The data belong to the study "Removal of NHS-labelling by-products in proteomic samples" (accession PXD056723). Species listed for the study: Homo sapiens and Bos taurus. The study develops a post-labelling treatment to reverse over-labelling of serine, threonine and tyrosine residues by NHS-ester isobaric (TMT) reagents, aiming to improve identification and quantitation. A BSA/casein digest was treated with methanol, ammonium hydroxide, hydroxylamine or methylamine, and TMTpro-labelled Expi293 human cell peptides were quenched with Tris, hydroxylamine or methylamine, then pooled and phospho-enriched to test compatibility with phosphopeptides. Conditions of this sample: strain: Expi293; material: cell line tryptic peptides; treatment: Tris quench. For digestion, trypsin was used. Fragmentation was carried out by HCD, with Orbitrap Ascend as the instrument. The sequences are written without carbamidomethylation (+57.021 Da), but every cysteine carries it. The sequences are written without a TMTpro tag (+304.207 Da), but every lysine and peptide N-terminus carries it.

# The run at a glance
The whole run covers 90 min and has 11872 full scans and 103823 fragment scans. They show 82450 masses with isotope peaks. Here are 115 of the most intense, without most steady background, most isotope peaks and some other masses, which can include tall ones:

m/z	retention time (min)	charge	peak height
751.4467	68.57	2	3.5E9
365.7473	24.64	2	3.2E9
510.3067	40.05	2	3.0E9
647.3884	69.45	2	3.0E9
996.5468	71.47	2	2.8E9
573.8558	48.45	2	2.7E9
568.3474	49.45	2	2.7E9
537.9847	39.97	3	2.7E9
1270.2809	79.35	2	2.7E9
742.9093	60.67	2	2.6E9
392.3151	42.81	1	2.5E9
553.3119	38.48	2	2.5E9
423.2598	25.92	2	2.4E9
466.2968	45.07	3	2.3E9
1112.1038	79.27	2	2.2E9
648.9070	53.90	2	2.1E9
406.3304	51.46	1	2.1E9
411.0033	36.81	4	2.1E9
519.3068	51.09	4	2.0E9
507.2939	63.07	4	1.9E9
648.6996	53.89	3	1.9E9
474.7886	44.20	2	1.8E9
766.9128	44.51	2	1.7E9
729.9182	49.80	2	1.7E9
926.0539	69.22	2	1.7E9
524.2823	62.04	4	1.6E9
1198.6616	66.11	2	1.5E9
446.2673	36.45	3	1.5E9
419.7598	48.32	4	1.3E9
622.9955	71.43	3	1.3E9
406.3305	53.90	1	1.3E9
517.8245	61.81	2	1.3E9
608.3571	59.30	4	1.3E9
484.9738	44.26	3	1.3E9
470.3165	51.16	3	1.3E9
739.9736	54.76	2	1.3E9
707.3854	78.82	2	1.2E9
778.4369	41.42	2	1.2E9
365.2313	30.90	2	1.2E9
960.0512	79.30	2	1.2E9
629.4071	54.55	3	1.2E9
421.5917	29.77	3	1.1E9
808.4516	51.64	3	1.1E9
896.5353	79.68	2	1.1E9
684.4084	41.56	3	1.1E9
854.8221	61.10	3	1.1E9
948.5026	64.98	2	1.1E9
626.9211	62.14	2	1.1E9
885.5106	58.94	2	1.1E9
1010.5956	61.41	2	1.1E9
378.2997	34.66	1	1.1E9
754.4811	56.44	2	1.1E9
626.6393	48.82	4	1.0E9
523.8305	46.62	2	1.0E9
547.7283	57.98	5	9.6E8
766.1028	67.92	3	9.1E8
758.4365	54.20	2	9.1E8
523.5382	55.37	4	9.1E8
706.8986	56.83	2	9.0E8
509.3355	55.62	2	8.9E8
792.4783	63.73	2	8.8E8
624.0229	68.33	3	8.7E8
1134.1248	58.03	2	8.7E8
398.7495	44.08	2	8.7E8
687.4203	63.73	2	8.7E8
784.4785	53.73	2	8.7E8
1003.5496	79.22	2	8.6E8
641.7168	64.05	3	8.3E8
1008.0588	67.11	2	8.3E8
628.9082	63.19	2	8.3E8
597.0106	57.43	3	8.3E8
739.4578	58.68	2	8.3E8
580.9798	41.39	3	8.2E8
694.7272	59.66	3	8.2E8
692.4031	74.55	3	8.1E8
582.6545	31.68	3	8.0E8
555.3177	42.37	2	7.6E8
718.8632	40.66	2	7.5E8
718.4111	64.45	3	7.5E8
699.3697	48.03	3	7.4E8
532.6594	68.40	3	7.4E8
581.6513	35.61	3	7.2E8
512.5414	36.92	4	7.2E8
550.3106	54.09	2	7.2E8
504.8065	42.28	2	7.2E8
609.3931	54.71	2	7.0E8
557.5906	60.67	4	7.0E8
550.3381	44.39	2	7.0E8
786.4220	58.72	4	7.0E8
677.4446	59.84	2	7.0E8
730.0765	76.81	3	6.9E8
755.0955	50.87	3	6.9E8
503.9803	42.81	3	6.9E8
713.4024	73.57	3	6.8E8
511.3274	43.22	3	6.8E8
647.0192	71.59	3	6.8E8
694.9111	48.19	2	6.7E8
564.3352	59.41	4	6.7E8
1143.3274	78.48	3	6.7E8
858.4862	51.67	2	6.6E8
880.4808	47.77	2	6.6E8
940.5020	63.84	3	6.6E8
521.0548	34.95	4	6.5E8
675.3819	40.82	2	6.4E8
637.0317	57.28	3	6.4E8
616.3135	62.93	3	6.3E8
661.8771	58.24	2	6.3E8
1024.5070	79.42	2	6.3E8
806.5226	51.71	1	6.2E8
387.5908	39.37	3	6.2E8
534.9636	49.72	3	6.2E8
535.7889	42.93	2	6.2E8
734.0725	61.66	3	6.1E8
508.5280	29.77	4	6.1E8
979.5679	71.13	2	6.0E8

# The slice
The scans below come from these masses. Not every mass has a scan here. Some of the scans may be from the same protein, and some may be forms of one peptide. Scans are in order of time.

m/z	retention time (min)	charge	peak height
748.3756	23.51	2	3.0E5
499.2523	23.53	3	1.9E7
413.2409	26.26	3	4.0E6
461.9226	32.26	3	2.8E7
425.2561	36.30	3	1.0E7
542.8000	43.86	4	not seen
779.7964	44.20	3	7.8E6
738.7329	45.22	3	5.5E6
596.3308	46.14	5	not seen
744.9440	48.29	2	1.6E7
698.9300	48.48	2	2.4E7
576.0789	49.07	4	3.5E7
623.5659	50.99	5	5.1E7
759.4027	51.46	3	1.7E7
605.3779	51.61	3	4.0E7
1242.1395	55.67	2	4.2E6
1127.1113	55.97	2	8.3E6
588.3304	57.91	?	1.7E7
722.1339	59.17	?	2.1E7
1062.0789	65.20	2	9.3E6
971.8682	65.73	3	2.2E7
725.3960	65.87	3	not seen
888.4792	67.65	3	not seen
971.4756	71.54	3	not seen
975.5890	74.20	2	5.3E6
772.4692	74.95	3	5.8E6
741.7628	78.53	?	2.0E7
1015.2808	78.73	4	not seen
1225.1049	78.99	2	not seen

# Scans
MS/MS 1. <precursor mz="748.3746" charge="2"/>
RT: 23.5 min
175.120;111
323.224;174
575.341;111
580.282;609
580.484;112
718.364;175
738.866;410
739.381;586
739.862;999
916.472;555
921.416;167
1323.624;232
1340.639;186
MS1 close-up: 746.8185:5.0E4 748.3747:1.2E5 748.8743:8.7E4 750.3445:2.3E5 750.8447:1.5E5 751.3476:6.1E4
Leading candidate: NRPEDYQGGR [good]
Source protein: Protein disulfide-isomerase A6 (PDIA6, Q15084)
Annotation: p-NH3++ at 739.862, y5+ at 580.282, p-H2O++ at 739.381, b5+ at 916.472, y8+ at 921.416, y1+ at 175.120

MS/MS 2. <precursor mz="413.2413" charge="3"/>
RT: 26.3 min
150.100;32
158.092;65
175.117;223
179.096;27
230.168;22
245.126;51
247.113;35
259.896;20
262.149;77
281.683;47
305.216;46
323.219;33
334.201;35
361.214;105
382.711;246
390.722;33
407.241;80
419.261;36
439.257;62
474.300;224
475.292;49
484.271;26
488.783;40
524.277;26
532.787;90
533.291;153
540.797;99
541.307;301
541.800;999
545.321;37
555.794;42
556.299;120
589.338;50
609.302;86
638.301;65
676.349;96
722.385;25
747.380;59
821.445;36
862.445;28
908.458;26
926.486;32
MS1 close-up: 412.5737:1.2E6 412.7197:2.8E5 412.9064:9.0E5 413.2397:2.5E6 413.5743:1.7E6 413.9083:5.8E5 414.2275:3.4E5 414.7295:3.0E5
Leading candidate: TRSDIVSR [firm]
Source protein: Protein disulfide-isomerase A6 (PDIA6, Q15084)
Annotation: b4++ at 382.711, y4+ at 474.300, y1+ at 175.117, y3+ at 361.214, y6+ at 676.349, p-H2O+++ at 407.241, y2+ at 262.149, y1-NH3+ at 158.092, b5++ at 439.257, b4-NH3+ at 747.380, y2-NH3+ at 245.126, y5+ at 589.338, b2++ at 281.683, b6++ at 488.783

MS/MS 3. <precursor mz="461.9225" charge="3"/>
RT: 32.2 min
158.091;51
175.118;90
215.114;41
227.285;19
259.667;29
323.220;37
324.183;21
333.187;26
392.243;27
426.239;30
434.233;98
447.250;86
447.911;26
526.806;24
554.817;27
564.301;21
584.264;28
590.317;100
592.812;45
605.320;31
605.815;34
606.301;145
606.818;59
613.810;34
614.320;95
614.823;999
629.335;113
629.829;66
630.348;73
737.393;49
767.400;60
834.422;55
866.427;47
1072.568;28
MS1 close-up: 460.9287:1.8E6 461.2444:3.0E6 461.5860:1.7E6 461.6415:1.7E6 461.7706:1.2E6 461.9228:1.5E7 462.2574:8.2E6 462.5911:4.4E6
Leading candidate: GREFGVTTGR [firm]
Source protein: Adenylosuccinate synthetase isozyme 2 (ADSS2, P30520)
Annotation: y6+ at 590.317, y4+ at 434.233, y1+ at 175.118, b3-NH3+ at 630.348, b5-NH3+ at 834.422, y1-NH3+ at 158.091, y7+ at 737.393, y8+ at 866.427, y2-NH3+ at 215.114, b9++ at 605.320, b5++ at 426.239, b2++ at 259.667, y3+ at 333.187

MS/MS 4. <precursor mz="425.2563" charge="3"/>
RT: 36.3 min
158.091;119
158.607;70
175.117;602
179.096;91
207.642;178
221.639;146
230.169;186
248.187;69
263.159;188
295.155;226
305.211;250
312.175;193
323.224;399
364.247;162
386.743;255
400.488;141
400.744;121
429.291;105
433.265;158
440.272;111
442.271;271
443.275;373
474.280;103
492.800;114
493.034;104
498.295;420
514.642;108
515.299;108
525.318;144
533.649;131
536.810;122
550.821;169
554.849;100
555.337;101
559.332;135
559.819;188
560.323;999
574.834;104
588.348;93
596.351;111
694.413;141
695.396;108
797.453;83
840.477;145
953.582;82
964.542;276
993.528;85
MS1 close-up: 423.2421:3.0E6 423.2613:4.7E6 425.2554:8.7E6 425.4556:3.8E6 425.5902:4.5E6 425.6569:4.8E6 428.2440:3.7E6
Leading candidate: no reliable match

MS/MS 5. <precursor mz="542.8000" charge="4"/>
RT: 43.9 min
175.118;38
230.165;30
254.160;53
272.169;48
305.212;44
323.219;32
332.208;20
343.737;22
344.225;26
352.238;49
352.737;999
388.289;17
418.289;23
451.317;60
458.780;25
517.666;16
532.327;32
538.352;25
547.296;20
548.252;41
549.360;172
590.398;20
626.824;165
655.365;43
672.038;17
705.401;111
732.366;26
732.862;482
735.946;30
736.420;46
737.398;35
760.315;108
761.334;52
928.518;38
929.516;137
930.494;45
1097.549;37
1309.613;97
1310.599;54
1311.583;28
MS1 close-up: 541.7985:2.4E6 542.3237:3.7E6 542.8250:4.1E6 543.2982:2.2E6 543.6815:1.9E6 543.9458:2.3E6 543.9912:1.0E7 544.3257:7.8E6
Leading candidate: LTADFREDPDPRK [good]
Source protein: Aspartate aminotransferase, cytoplasmic (GOT1, P17174)
Annotation: y3++ at 352.737, b10++ at 732.862, b8++ at 626.824, b4+ at 705.401, y1+ at 451.317, int PR at 254.160, whole tag at 305.212, y3-NH3++ at 344.225, y5++ at 458.780

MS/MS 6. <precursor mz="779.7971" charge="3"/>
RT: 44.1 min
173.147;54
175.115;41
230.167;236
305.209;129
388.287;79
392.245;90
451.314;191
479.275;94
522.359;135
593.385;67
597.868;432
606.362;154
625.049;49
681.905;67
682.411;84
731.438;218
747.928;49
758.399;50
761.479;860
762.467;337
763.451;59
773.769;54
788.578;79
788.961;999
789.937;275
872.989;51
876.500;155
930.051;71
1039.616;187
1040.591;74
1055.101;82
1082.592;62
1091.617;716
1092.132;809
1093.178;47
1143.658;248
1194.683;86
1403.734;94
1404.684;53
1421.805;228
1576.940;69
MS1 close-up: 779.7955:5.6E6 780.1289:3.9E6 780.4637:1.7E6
Leading candidate: SSPSVKPAVDPAAAK [firm]
Source protein: Anamorsin (CIAPIN1, Q6FI81)
Annotation: b10++ at 788.961, y5+ at 761.479, b6++ at 597.868, y9+ at 1143.658, b9++ at 731.438, y1+ at 451.314, y6+ at 876.500, y2+ at 522.359, whole tag at 305.209, b2+ at 479.275, b1+ at 392.245, b8++ isotope at 682.411, y13++ at 930.051, b10+ at 1576.940, b8++ at 681.905, y3+ at 593.385, b12++ at 872.989

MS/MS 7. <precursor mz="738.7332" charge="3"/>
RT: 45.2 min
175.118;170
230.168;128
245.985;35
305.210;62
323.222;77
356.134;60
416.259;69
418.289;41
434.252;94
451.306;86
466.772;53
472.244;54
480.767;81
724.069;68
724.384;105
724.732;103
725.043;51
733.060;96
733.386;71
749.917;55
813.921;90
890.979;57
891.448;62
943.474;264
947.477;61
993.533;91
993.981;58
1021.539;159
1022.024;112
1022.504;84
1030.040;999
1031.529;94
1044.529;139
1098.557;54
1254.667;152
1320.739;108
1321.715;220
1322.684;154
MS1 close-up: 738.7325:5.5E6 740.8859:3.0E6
Leading candidate: ELQREPLTPEEVQSVR [good]
Source protein: Anamorsin (CIAPIN1, Q6FI81)
Annotation: y8+ at 943.474, y1+ at 175.118, y11+ at 1254.667, y9+ at 1044.529, p-NH3+++ at 733.060, b1+ at 434.252, b11++ at 813.921, b5++ at 480.767, b4++ at 416.259, whole tag at 305.210, y15++ at 890.979, y8++ at 472.244

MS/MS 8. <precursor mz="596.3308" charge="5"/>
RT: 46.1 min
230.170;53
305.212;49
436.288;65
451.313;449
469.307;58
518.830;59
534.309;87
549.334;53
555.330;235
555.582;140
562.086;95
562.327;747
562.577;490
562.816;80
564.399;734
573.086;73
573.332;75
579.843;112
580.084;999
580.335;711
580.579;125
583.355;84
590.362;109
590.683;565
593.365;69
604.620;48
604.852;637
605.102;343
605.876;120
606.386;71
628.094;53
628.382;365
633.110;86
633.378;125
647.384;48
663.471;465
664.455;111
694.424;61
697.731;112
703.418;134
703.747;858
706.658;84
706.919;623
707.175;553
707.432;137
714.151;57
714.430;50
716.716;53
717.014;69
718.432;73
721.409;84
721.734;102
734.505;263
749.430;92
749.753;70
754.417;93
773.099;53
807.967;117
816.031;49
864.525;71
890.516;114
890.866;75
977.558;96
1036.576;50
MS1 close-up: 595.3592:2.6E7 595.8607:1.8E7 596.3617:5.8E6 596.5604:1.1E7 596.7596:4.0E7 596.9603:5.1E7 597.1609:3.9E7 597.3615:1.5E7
Leading candidate: no reliable match

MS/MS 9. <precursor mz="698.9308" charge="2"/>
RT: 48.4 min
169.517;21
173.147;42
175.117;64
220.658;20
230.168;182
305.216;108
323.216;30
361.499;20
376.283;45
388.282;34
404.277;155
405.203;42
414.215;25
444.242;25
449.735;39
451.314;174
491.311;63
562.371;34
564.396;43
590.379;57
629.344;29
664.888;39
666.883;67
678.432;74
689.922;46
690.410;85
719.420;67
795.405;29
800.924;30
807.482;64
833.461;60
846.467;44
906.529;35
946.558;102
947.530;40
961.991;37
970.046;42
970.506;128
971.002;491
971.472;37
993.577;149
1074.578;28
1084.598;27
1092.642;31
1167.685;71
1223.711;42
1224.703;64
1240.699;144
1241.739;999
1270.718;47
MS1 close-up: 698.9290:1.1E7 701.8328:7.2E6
Leading candidate: VSVENIK [firm]
Source protein: Anamorsin (CIAPIN1, Q6FI81) (or a close relative)
Annotation: y1+ at 451.314, b1+ at 404.277, y6+ at 993.577, b6+ at 946.558, p-NH3++ at 690.410, y3+ at 678.432, b4+ at 719.420, y4+ at 807.482, b2+ at 491.311, b5+ at 833.461, b3+ at 590.379, p-H2O++ at 689.922, a1+ at 376.283, y2+ at 564.396

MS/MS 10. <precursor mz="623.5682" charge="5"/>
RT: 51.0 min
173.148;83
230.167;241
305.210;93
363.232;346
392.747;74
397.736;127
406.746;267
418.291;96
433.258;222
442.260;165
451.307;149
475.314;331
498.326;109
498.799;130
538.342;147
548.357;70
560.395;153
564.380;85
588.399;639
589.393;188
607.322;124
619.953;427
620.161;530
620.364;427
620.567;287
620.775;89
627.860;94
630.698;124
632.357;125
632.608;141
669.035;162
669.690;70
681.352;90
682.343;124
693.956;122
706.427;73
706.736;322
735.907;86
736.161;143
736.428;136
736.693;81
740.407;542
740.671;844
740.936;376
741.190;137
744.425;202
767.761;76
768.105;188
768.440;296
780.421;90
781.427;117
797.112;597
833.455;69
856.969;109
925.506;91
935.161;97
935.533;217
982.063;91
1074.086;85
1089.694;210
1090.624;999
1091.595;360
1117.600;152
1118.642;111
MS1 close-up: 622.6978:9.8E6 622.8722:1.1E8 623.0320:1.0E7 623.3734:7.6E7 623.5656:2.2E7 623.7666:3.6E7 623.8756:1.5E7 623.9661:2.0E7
Leading candidate: LGIHSALLDEKKDQDSK [firm]
Source protein: Glutaredoxin-related protein 5, mitochondrial (GLRX5, Q86SX6)
Annotation: b3+ at 588.399, y13+++ at 797.112, p-NH3^5 at 620.161, p-H2O^5 at 619.953, p-NH3^5 isotope at 620.364, b4++ at 363.232, b2+ at 475.314, y10+++ at 706.736, y12+++ isotope at 768.440, p-NH3^5 2nd isotope at 620.567, b5++ at 406.746, b6-H2O++ at 433.258, y11+++ at 744.425, y12+++ at 768.105, b6++ at 442.260, y9+++ at 669.035, a3+ at 560.395, y1+ at 451.307, y2+ at 538.342, b7++ at 498.799, b5-H2O++ at 397.736, y8+++ at 630.698, y4+ at 781.427, b1+ at 418.291, whole tag at 305.210

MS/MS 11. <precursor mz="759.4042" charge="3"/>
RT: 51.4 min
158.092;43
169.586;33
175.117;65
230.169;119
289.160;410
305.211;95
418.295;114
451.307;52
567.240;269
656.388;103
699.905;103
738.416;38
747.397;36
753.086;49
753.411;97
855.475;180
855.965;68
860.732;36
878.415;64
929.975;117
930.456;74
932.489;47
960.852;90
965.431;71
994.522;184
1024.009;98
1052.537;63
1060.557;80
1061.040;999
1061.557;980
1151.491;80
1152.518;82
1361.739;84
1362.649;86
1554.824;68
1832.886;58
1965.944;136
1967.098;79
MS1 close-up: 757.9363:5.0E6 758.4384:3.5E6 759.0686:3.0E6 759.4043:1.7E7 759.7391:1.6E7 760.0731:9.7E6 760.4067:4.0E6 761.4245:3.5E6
Leading candidate: IFQKGESPVDYDGGR [firm]
Source protein: Protein disulfide-isomerase A6 (PDIA6, Q15084)
Annotation: y3+ at 289.160, y11-H2O++ at 567.240, b12++ at 994.522, b10++ at 855.475, y14++ at 929.975, b1+ at 418.295, b7++ at 699.905, b6++ at 656.388, p-H2O+++ at 753.411, whole tag at 305.211, y11+ at 1151.491, y9+ at 965.431, y1+ at 175.117, y8+ at 878.415, y1-NH3+ at 158.092

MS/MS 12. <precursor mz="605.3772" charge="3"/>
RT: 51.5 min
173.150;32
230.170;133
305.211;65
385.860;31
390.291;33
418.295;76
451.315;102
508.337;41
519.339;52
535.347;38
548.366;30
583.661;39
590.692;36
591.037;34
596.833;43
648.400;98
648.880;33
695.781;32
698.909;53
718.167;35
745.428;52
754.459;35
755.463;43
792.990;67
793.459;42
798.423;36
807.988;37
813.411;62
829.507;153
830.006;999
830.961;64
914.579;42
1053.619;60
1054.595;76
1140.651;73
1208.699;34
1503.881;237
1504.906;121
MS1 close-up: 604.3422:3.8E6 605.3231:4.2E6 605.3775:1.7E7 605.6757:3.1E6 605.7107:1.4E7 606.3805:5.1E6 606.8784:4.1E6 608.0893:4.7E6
Leading candidate: LTPEWKK [good]
Source protein: Protein disulfide-isomerase A6 (PDIA6, Q15084)
Annotation: y1+ at 451.315, y5++ at 648.400, b1+ at 418.295, whole tag at 305.211, y6++ at 698.909, b4+ at 745.428, b2+ at 519.339, y3++ at 535.347, a1+ at 390.291

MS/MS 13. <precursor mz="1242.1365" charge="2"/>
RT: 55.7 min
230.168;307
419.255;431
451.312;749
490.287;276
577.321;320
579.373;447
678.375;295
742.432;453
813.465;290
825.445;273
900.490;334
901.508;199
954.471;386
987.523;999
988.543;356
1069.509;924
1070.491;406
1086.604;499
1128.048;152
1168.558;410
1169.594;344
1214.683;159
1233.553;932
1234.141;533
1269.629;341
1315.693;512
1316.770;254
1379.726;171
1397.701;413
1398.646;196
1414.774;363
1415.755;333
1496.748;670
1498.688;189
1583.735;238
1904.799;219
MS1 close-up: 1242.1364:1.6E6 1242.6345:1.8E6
Leading candidate: NASTFEDVTQVSSAYQK [firm]
Source protein: Src substrate cortactin (CTTN, Q14247)
Annotation: y6+ at 987.523, b7+ at 1069.509, y1+ at 451.312, b11+ at 1496.748, y9+ at 1315.693, y7+ at 1086.604, y3+ at 742.432, y2+ at 579.373, b1+ at 419.255, b10+ at 1397.701, b8+ at 1168.558, b6+ at 954.471, y10+ at 1414.774, b9+ at 1269.629, y5+ at 900.490, b3+ at 577.321, b4+ at 678.375, y4+ at 813.465, b2+ at 490.287, b5+ at 825.445, y8+ at 1214.683

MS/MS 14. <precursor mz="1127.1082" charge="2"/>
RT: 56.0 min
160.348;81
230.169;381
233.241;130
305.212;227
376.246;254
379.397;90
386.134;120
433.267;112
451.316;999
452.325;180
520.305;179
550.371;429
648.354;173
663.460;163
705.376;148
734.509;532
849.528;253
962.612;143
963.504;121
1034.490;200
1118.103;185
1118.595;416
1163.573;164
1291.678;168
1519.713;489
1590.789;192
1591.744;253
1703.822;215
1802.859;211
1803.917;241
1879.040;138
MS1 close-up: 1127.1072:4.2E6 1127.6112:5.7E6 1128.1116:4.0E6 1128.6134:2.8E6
Leading candidate: AGSGAGGGGSAEQLDALVK [firm]
Source protein: Glutaredoxin-related protein 5, mitochondrial (GLRX5, Q86SX6)
Annotation: y1+ at 451.316, y4+ at 734.509, b15+ at 1519.713, y2+ at 550.371, p-NH3++ at 1118.595, b1+ at 376.246, y5+ at 849.528, y17-NH3+ at 1803.917, whole tag at 305.212, b17+ at 1703.822, b11+ at 1034.490, b16+ at 1590.789, p-H2O++ at 1118.103, b3+ at 520.305, b5+ at 648.354, b12+ at 1163.573, y3+ at 663.460, b6+ at 705.376, y6+ at 962.612, b2+ at 433.267

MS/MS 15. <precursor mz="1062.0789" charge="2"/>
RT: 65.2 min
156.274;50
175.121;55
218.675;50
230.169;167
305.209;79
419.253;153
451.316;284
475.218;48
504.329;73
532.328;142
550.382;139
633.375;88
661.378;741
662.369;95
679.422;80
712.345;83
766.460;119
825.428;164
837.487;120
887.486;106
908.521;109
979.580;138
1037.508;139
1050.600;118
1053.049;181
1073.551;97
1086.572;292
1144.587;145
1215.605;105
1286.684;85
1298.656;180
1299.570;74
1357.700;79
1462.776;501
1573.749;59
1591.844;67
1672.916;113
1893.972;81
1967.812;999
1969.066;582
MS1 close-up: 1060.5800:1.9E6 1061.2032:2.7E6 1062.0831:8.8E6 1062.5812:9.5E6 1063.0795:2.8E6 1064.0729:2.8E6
Leading candidate: NLEPEWAAAASEVK [firm]
Source protein: Protein disulfide-isomerase A6 (PDIA6, Q15084)
Annotation: b3+ at 661.378, y11+ at 1462.776, y1+ at 451.316, b1+ at 419.253, b7+ at 1144.587, b2+ at 532.328, y2+ at 550.382, y7+ at 979.580, y5+ at 837.487, y4+ at 766.460, y8+ at 1050.600, y6+ at 908.521, b5+ at 887.486, b8+ at 1215.605, b6+ at 1073.551, a3+ at 633.375, b9+ at 1286.684, y3+ at 679.422, b10+ at 1357.700, whole tag at 305.209, y12+ at 1591.844, b12+ at 1573.749

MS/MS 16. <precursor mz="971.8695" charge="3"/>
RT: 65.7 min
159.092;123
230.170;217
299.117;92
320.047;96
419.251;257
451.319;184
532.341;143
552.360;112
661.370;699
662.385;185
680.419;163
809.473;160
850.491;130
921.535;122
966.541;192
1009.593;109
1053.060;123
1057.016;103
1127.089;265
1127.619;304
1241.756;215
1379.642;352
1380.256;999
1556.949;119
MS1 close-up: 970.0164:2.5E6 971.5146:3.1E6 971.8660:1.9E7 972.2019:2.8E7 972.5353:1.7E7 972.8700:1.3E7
Relative to scan 15, the neutral mass is about 790.44 Da heavier. Recurring here: that scan's b1+, b2+, b3+ and y1+.
Leading candidate: NLEPEWAAAASEVKEQTK [good]
Source protein: Protein disulfide-isomerase A6 (PDIA6, Q15084)
Annotation: b3+ at 661.370, y15++ at 1127.089, b1+ at 419.251, y5+ at 1241.756, y1+ at 451.319, y3+ at 680.419, y4+ at 809.473, b2+ at 532.341, immonium W at 159.092, b14++ at 1053.060, y2+ at 552.360

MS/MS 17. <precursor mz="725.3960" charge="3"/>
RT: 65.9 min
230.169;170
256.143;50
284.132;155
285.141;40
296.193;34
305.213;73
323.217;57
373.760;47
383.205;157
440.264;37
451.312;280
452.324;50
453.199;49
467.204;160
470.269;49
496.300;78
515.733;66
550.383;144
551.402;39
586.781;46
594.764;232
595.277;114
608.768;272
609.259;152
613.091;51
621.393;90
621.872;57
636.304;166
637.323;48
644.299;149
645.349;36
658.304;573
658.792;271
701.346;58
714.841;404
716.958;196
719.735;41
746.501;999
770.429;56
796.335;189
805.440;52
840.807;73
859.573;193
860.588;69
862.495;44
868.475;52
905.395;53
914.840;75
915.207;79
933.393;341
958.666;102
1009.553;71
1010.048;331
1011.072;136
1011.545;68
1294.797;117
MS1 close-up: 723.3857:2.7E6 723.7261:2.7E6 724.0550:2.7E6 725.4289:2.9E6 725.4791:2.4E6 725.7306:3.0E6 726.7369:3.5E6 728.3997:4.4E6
Leading candidate: TDDCHPWVLPVVK [firm]
Source protein: Aspartate aminotransferase, cytoplasmic (GOT1, P17174)
Annotation: y4+ at 746.501, b8++ at 658.304, b9++ at 714.841, b5+ at 933.393, y1+ at 451.312, b7++ at 608.768, y5+ at 859.573, b4+ at 796.335, b3+ at 636.304, b5++ at 467.204, int PWV at 383.205, y2+ at 550.383, y6+ at 958.666, y8++ at 621.393, whole tag at 305.213, b6++ at 515.733, y4++ at 373.760, p-NH3+++ at 719.735, int PVV at 296.193

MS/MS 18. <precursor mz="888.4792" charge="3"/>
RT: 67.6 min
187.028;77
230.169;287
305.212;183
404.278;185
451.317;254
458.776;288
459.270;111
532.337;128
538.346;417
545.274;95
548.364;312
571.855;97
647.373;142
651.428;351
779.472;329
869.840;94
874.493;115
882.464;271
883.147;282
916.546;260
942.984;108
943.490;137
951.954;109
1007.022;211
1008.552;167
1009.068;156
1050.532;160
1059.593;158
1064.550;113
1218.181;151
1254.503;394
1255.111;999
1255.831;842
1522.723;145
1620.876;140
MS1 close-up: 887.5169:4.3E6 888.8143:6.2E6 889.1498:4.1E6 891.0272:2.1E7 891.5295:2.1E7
Leading candidate: VQDTSNTGLGEDIIHQLSK [firm]
Source protein: WD repeat-containing protein 75 (WDR75, Q8IWA0)
Annotation: y2+ at 538.346, y3+ at 651.428, y5++ at 458.776, p-H2O+++ at 882.464, y5+ at 916.546, y1+ at 451.317, b16++ at 1007.022, b1+ at 404.278, whole tag at 305.212, b7+ at 1050.532, b3+ at 647.373, b15++ isotope at 943.490, b2+ at 532.337, b15++ at 942.984, y7++ at 571.855

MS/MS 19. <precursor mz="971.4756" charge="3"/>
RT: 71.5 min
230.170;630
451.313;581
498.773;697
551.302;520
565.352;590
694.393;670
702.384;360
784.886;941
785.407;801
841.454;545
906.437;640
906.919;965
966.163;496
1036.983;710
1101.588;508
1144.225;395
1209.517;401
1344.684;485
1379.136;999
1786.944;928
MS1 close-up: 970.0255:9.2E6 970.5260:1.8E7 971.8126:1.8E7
Leading candidate: SGYRIDFYFDENPYFENK [good]
Source protein: Protein SET (SET, Q01105) (or a close relative)
Annotation: b10++ at 784.886, b6++ at 498.773, y3+ at 694.393, b12++ at 906.437, y2+ at 565.352, y1+ at 451.313, y6++ at 551.302, y6+ at 1101.588, y8+ at 1344.684

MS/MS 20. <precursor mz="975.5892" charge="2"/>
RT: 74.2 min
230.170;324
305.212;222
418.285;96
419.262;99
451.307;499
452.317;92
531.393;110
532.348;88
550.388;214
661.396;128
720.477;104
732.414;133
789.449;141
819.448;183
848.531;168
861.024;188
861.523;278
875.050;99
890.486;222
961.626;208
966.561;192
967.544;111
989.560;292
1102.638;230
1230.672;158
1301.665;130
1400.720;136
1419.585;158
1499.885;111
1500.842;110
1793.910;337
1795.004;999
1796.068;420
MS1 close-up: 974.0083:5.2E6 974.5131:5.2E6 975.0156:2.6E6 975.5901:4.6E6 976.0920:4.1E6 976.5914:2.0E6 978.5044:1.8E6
Leading candidate: NLEASAVIQGLVK [firm]
Source protein: WD repeat-containing protein 75 (WDR75, Q8IWA0)
Annotation: b7+ at 989.560, b8+ at 1102.638, b6+ at 890.486, whole tag at 305.212, y2+ at 550.388, y6+ at 961.626, b5+ at 819.448, b4+ at 732.414, b3+ at 661.396, b12+ at 1499.885, b1+ at 419.262, b2+ at 532.348

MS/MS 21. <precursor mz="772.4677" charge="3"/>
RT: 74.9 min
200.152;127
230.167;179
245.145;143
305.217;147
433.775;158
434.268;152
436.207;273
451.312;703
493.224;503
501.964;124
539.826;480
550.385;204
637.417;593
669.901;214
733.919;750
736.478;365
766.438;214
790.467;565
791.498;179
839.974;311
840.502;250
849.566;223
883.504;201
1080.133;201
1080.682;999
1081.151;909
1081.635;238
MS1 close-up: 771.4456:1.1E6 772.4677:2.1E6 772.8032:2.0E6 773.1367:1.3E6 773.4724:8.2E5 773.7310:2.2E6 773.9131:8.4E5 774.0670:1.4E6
Leading candidate: EKPDIFQLVSVK [firm]
Source protein: WD repeat-containing protein 75 (WDR75, Q8IWA0)
Annotation: b7++ at 733.919, y1+ at 451.312, y3+ at 637.417, b8++ at 790.467, b4++ at 539.826, y4+ at 736.478, y5+ at 849.566, b6++ at 669.901, y2+ at 550.385, b10++ at 883.504, b2++ at 433.775

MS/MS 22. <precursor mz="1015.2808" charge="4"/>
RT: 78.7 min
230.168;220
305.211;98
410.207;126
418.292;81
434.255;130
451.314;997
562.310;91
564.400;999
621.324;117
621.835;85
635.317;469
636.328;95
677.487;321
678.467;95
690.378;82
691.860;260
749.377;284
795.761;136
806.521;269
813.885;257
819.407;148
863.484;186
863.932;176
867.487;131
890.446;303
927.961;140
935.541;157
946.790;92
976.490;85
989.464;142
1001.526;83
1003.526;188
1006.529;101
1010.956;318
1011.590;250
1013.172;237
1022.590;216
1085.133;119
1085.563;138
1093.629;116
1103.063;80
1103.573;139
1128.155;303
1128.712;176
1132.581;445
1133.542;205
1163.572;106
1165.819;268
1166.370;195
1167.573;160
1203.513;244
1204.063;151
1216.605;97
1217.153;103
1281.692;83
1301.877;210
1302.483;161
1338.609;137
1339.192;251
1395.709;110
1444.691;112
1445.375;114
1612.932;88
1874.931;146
Leading candidate: EQQEAIEHIDEVQNEIDRLNEQASEEILK [good]
Source protein: Protein SET (SET, Q01105)
Annotation: y2+ at 564.400, y1+ at 451.314, b8++ at 635.317, b7+ at 1132.581, y3+ at 677.487, b5+ at 890.446, b10++ at 749.377, y4+ at 806.521, b9++ at 691.860, b11++ at 813.885, y6+ at 1022.590, b6+ at 1003.526, b4+ at 819.407, y16++ isotope at 1103.573, y12++ at 867.487, b1+ at 434.255, y7+ at 1093.629, whole tag at 305.211, b2+ at 562.310, b3+ at 690.378, y16++ at 1103.063

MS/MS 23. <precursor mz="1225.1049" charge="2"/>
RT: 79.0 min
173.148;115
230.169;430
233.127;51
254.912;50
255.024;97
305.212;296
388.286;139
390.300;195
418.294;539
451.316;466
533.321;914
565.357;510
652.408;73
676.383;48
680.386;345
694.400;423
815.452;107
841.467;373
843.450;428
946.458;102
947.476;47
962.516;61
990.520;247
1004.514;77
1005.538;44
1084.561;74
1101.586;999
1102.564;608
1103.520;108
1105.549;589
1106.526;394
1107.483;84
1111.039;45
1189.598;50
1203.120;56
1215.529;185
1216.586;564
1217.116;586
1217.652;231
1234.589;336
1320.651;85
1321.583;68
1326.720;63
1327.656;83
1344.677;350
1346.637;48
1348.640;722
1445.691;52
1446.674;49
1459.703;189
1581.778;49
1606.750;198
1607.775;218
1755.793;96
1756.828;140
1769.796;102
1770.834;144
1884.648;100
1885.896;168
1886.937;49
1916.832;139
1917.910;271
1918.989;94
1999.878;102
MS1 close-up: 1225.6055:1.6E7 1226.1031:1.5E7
Compared with scan 19, the neutral mass is about 463.21 Da lighter. The peaks in common include scan 19's y1+, y2+, y3+, y6+ and y8+.
Leading candidate: IDFYFDENPYFENK [firm]
Source protein: Protein SET (SET, Q01105) (or a close relative)
Annotation: y6+ at 1101.586, b2+ at 533.321, b8+ at 1348.640, b6+ at 1105.549, p-NH3++ at 1216.586, b1+ at 418.294, y2+ at 565.357, y1+ at 451.316, b4+ at 843.450, y3+ at 694.400, y4+ at 841.467, y8+ at 1344.677, b3+ at 680.386, b7+ at 1234.589, whole tag at 305.212, b5+ at 990.520, y10+ at 1606.750, a1+ at 390.300, y9+ at 1459.703, a4+ at 815.452, y11+ at 1769.796, b11+ at 1755.793, y8-NH3+ at 1327.656, y5+ at 1004.514, y6-NH3+ at 1084.561, b9+ at 1445.691, y3-H2O+ at 676.383

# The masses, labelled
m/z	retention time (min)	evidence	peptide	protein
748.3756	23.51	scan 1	NRPEDYQGGR	PDIA6
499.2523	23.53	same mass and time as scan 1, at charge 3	NRPEDYQGGR	PDIA6
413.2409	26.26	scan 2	TRSDIVSR	PDIA6
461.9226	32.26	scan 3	GREFGVTTGR	ADSS2
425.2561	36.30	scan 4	unlabelled	-
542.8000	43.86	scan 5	LTADFREDPDPRK	GOT1
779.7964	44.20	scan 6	SSPSVKPAVDPAAAK	CIAPIN1
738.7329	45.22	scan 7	ELQREPLTPEEVQSVR	CIAPIN1
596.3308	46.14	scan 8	unlabelled	-
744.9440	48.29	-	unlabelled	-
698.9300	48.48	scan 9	VSVENIK	CIAPIN1 (or a close relative)
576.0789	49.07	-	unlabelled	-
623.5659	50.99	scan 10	LGIHSALLDEKKDQDSK	GLRX5
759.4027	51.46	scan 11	IFQKGESPVDYDGGR	PDIA6
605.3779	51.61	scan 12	LTPEWKK	PDIA6
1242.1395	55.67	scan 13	NASTFEDVTQVSSAYQK	CTTN
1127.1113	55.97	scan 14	AGSGAGGGGSAEQLDALVK	GLRX5
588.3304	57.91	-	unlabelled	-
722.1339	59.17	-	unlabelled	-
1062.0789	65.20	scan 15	NLEPEWAAAASEVK	PDIA6
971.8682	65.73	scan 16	NLEPEWAAAASEVKEQTK	PDIA6
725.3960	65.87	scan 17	TDDCHPWVLPVVK	GOT1
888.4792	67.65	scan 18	VQDTSNTGLGEDIIHQLSK	WDR75
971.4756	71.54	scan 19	SGYRIDFYFDENPYFENK	SET (or a close relative)
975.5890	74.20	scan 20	NLEASAVIQGLVK	WDR75
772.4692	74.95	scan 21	EKPDIFQLVSVK	WDR75
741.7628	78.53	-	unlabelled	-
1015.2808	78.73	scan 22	EQQEAIEHIDEVQNEIDRLNEQASEEILK	SET
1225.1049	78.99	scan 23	IDFYFDENPYFENK	SET (or a close relative)

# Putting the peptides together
- Scans 1, 2, 11, 12, 15 and 16: 6 peptides of Protein disulfide-isomerase A6 (PDIA6, Q15084). These scans cover residues 61-67, 109-118, 195-212 and 242-264 of its 440 residues.
- Scans 5 and 17: 2 peptides of Aspartate aminotransferase, cytoplasmic (GOT1, P17174). These scans cover residues 21-33 and 43-55 of its 413 residues.
- Scans 6, 7 and 9: 3 peptides of Anamorsin (CIAPIN1, Q6FI81). These scans cover residues 42-48, 129-144 and 182-196 of its 312 residues. 1 of the peptides could also come from a close relative.
- Scans 10 and 14: 2 peptides of Glutaredoxin-related protein 5, mitochondrial (GLRX5, Q86SX6). These scans cover residues 32-50 and 141-157 of its 157 residues.
- Scans 18, 20 and 21: 3 peptides of WD repeat-containing protein 75 (WDR75, Q8IWA0). These scans cover residues 122-133, 320-332 and 792-810 of its 830 residues.
- Scans 19, 22 and 23: 3 peptides of Protein SET (SET, Q01105). These scans cover residues 40-68 and 133-150 of its 290 residues. 2 of the peptides could also come from a close relative.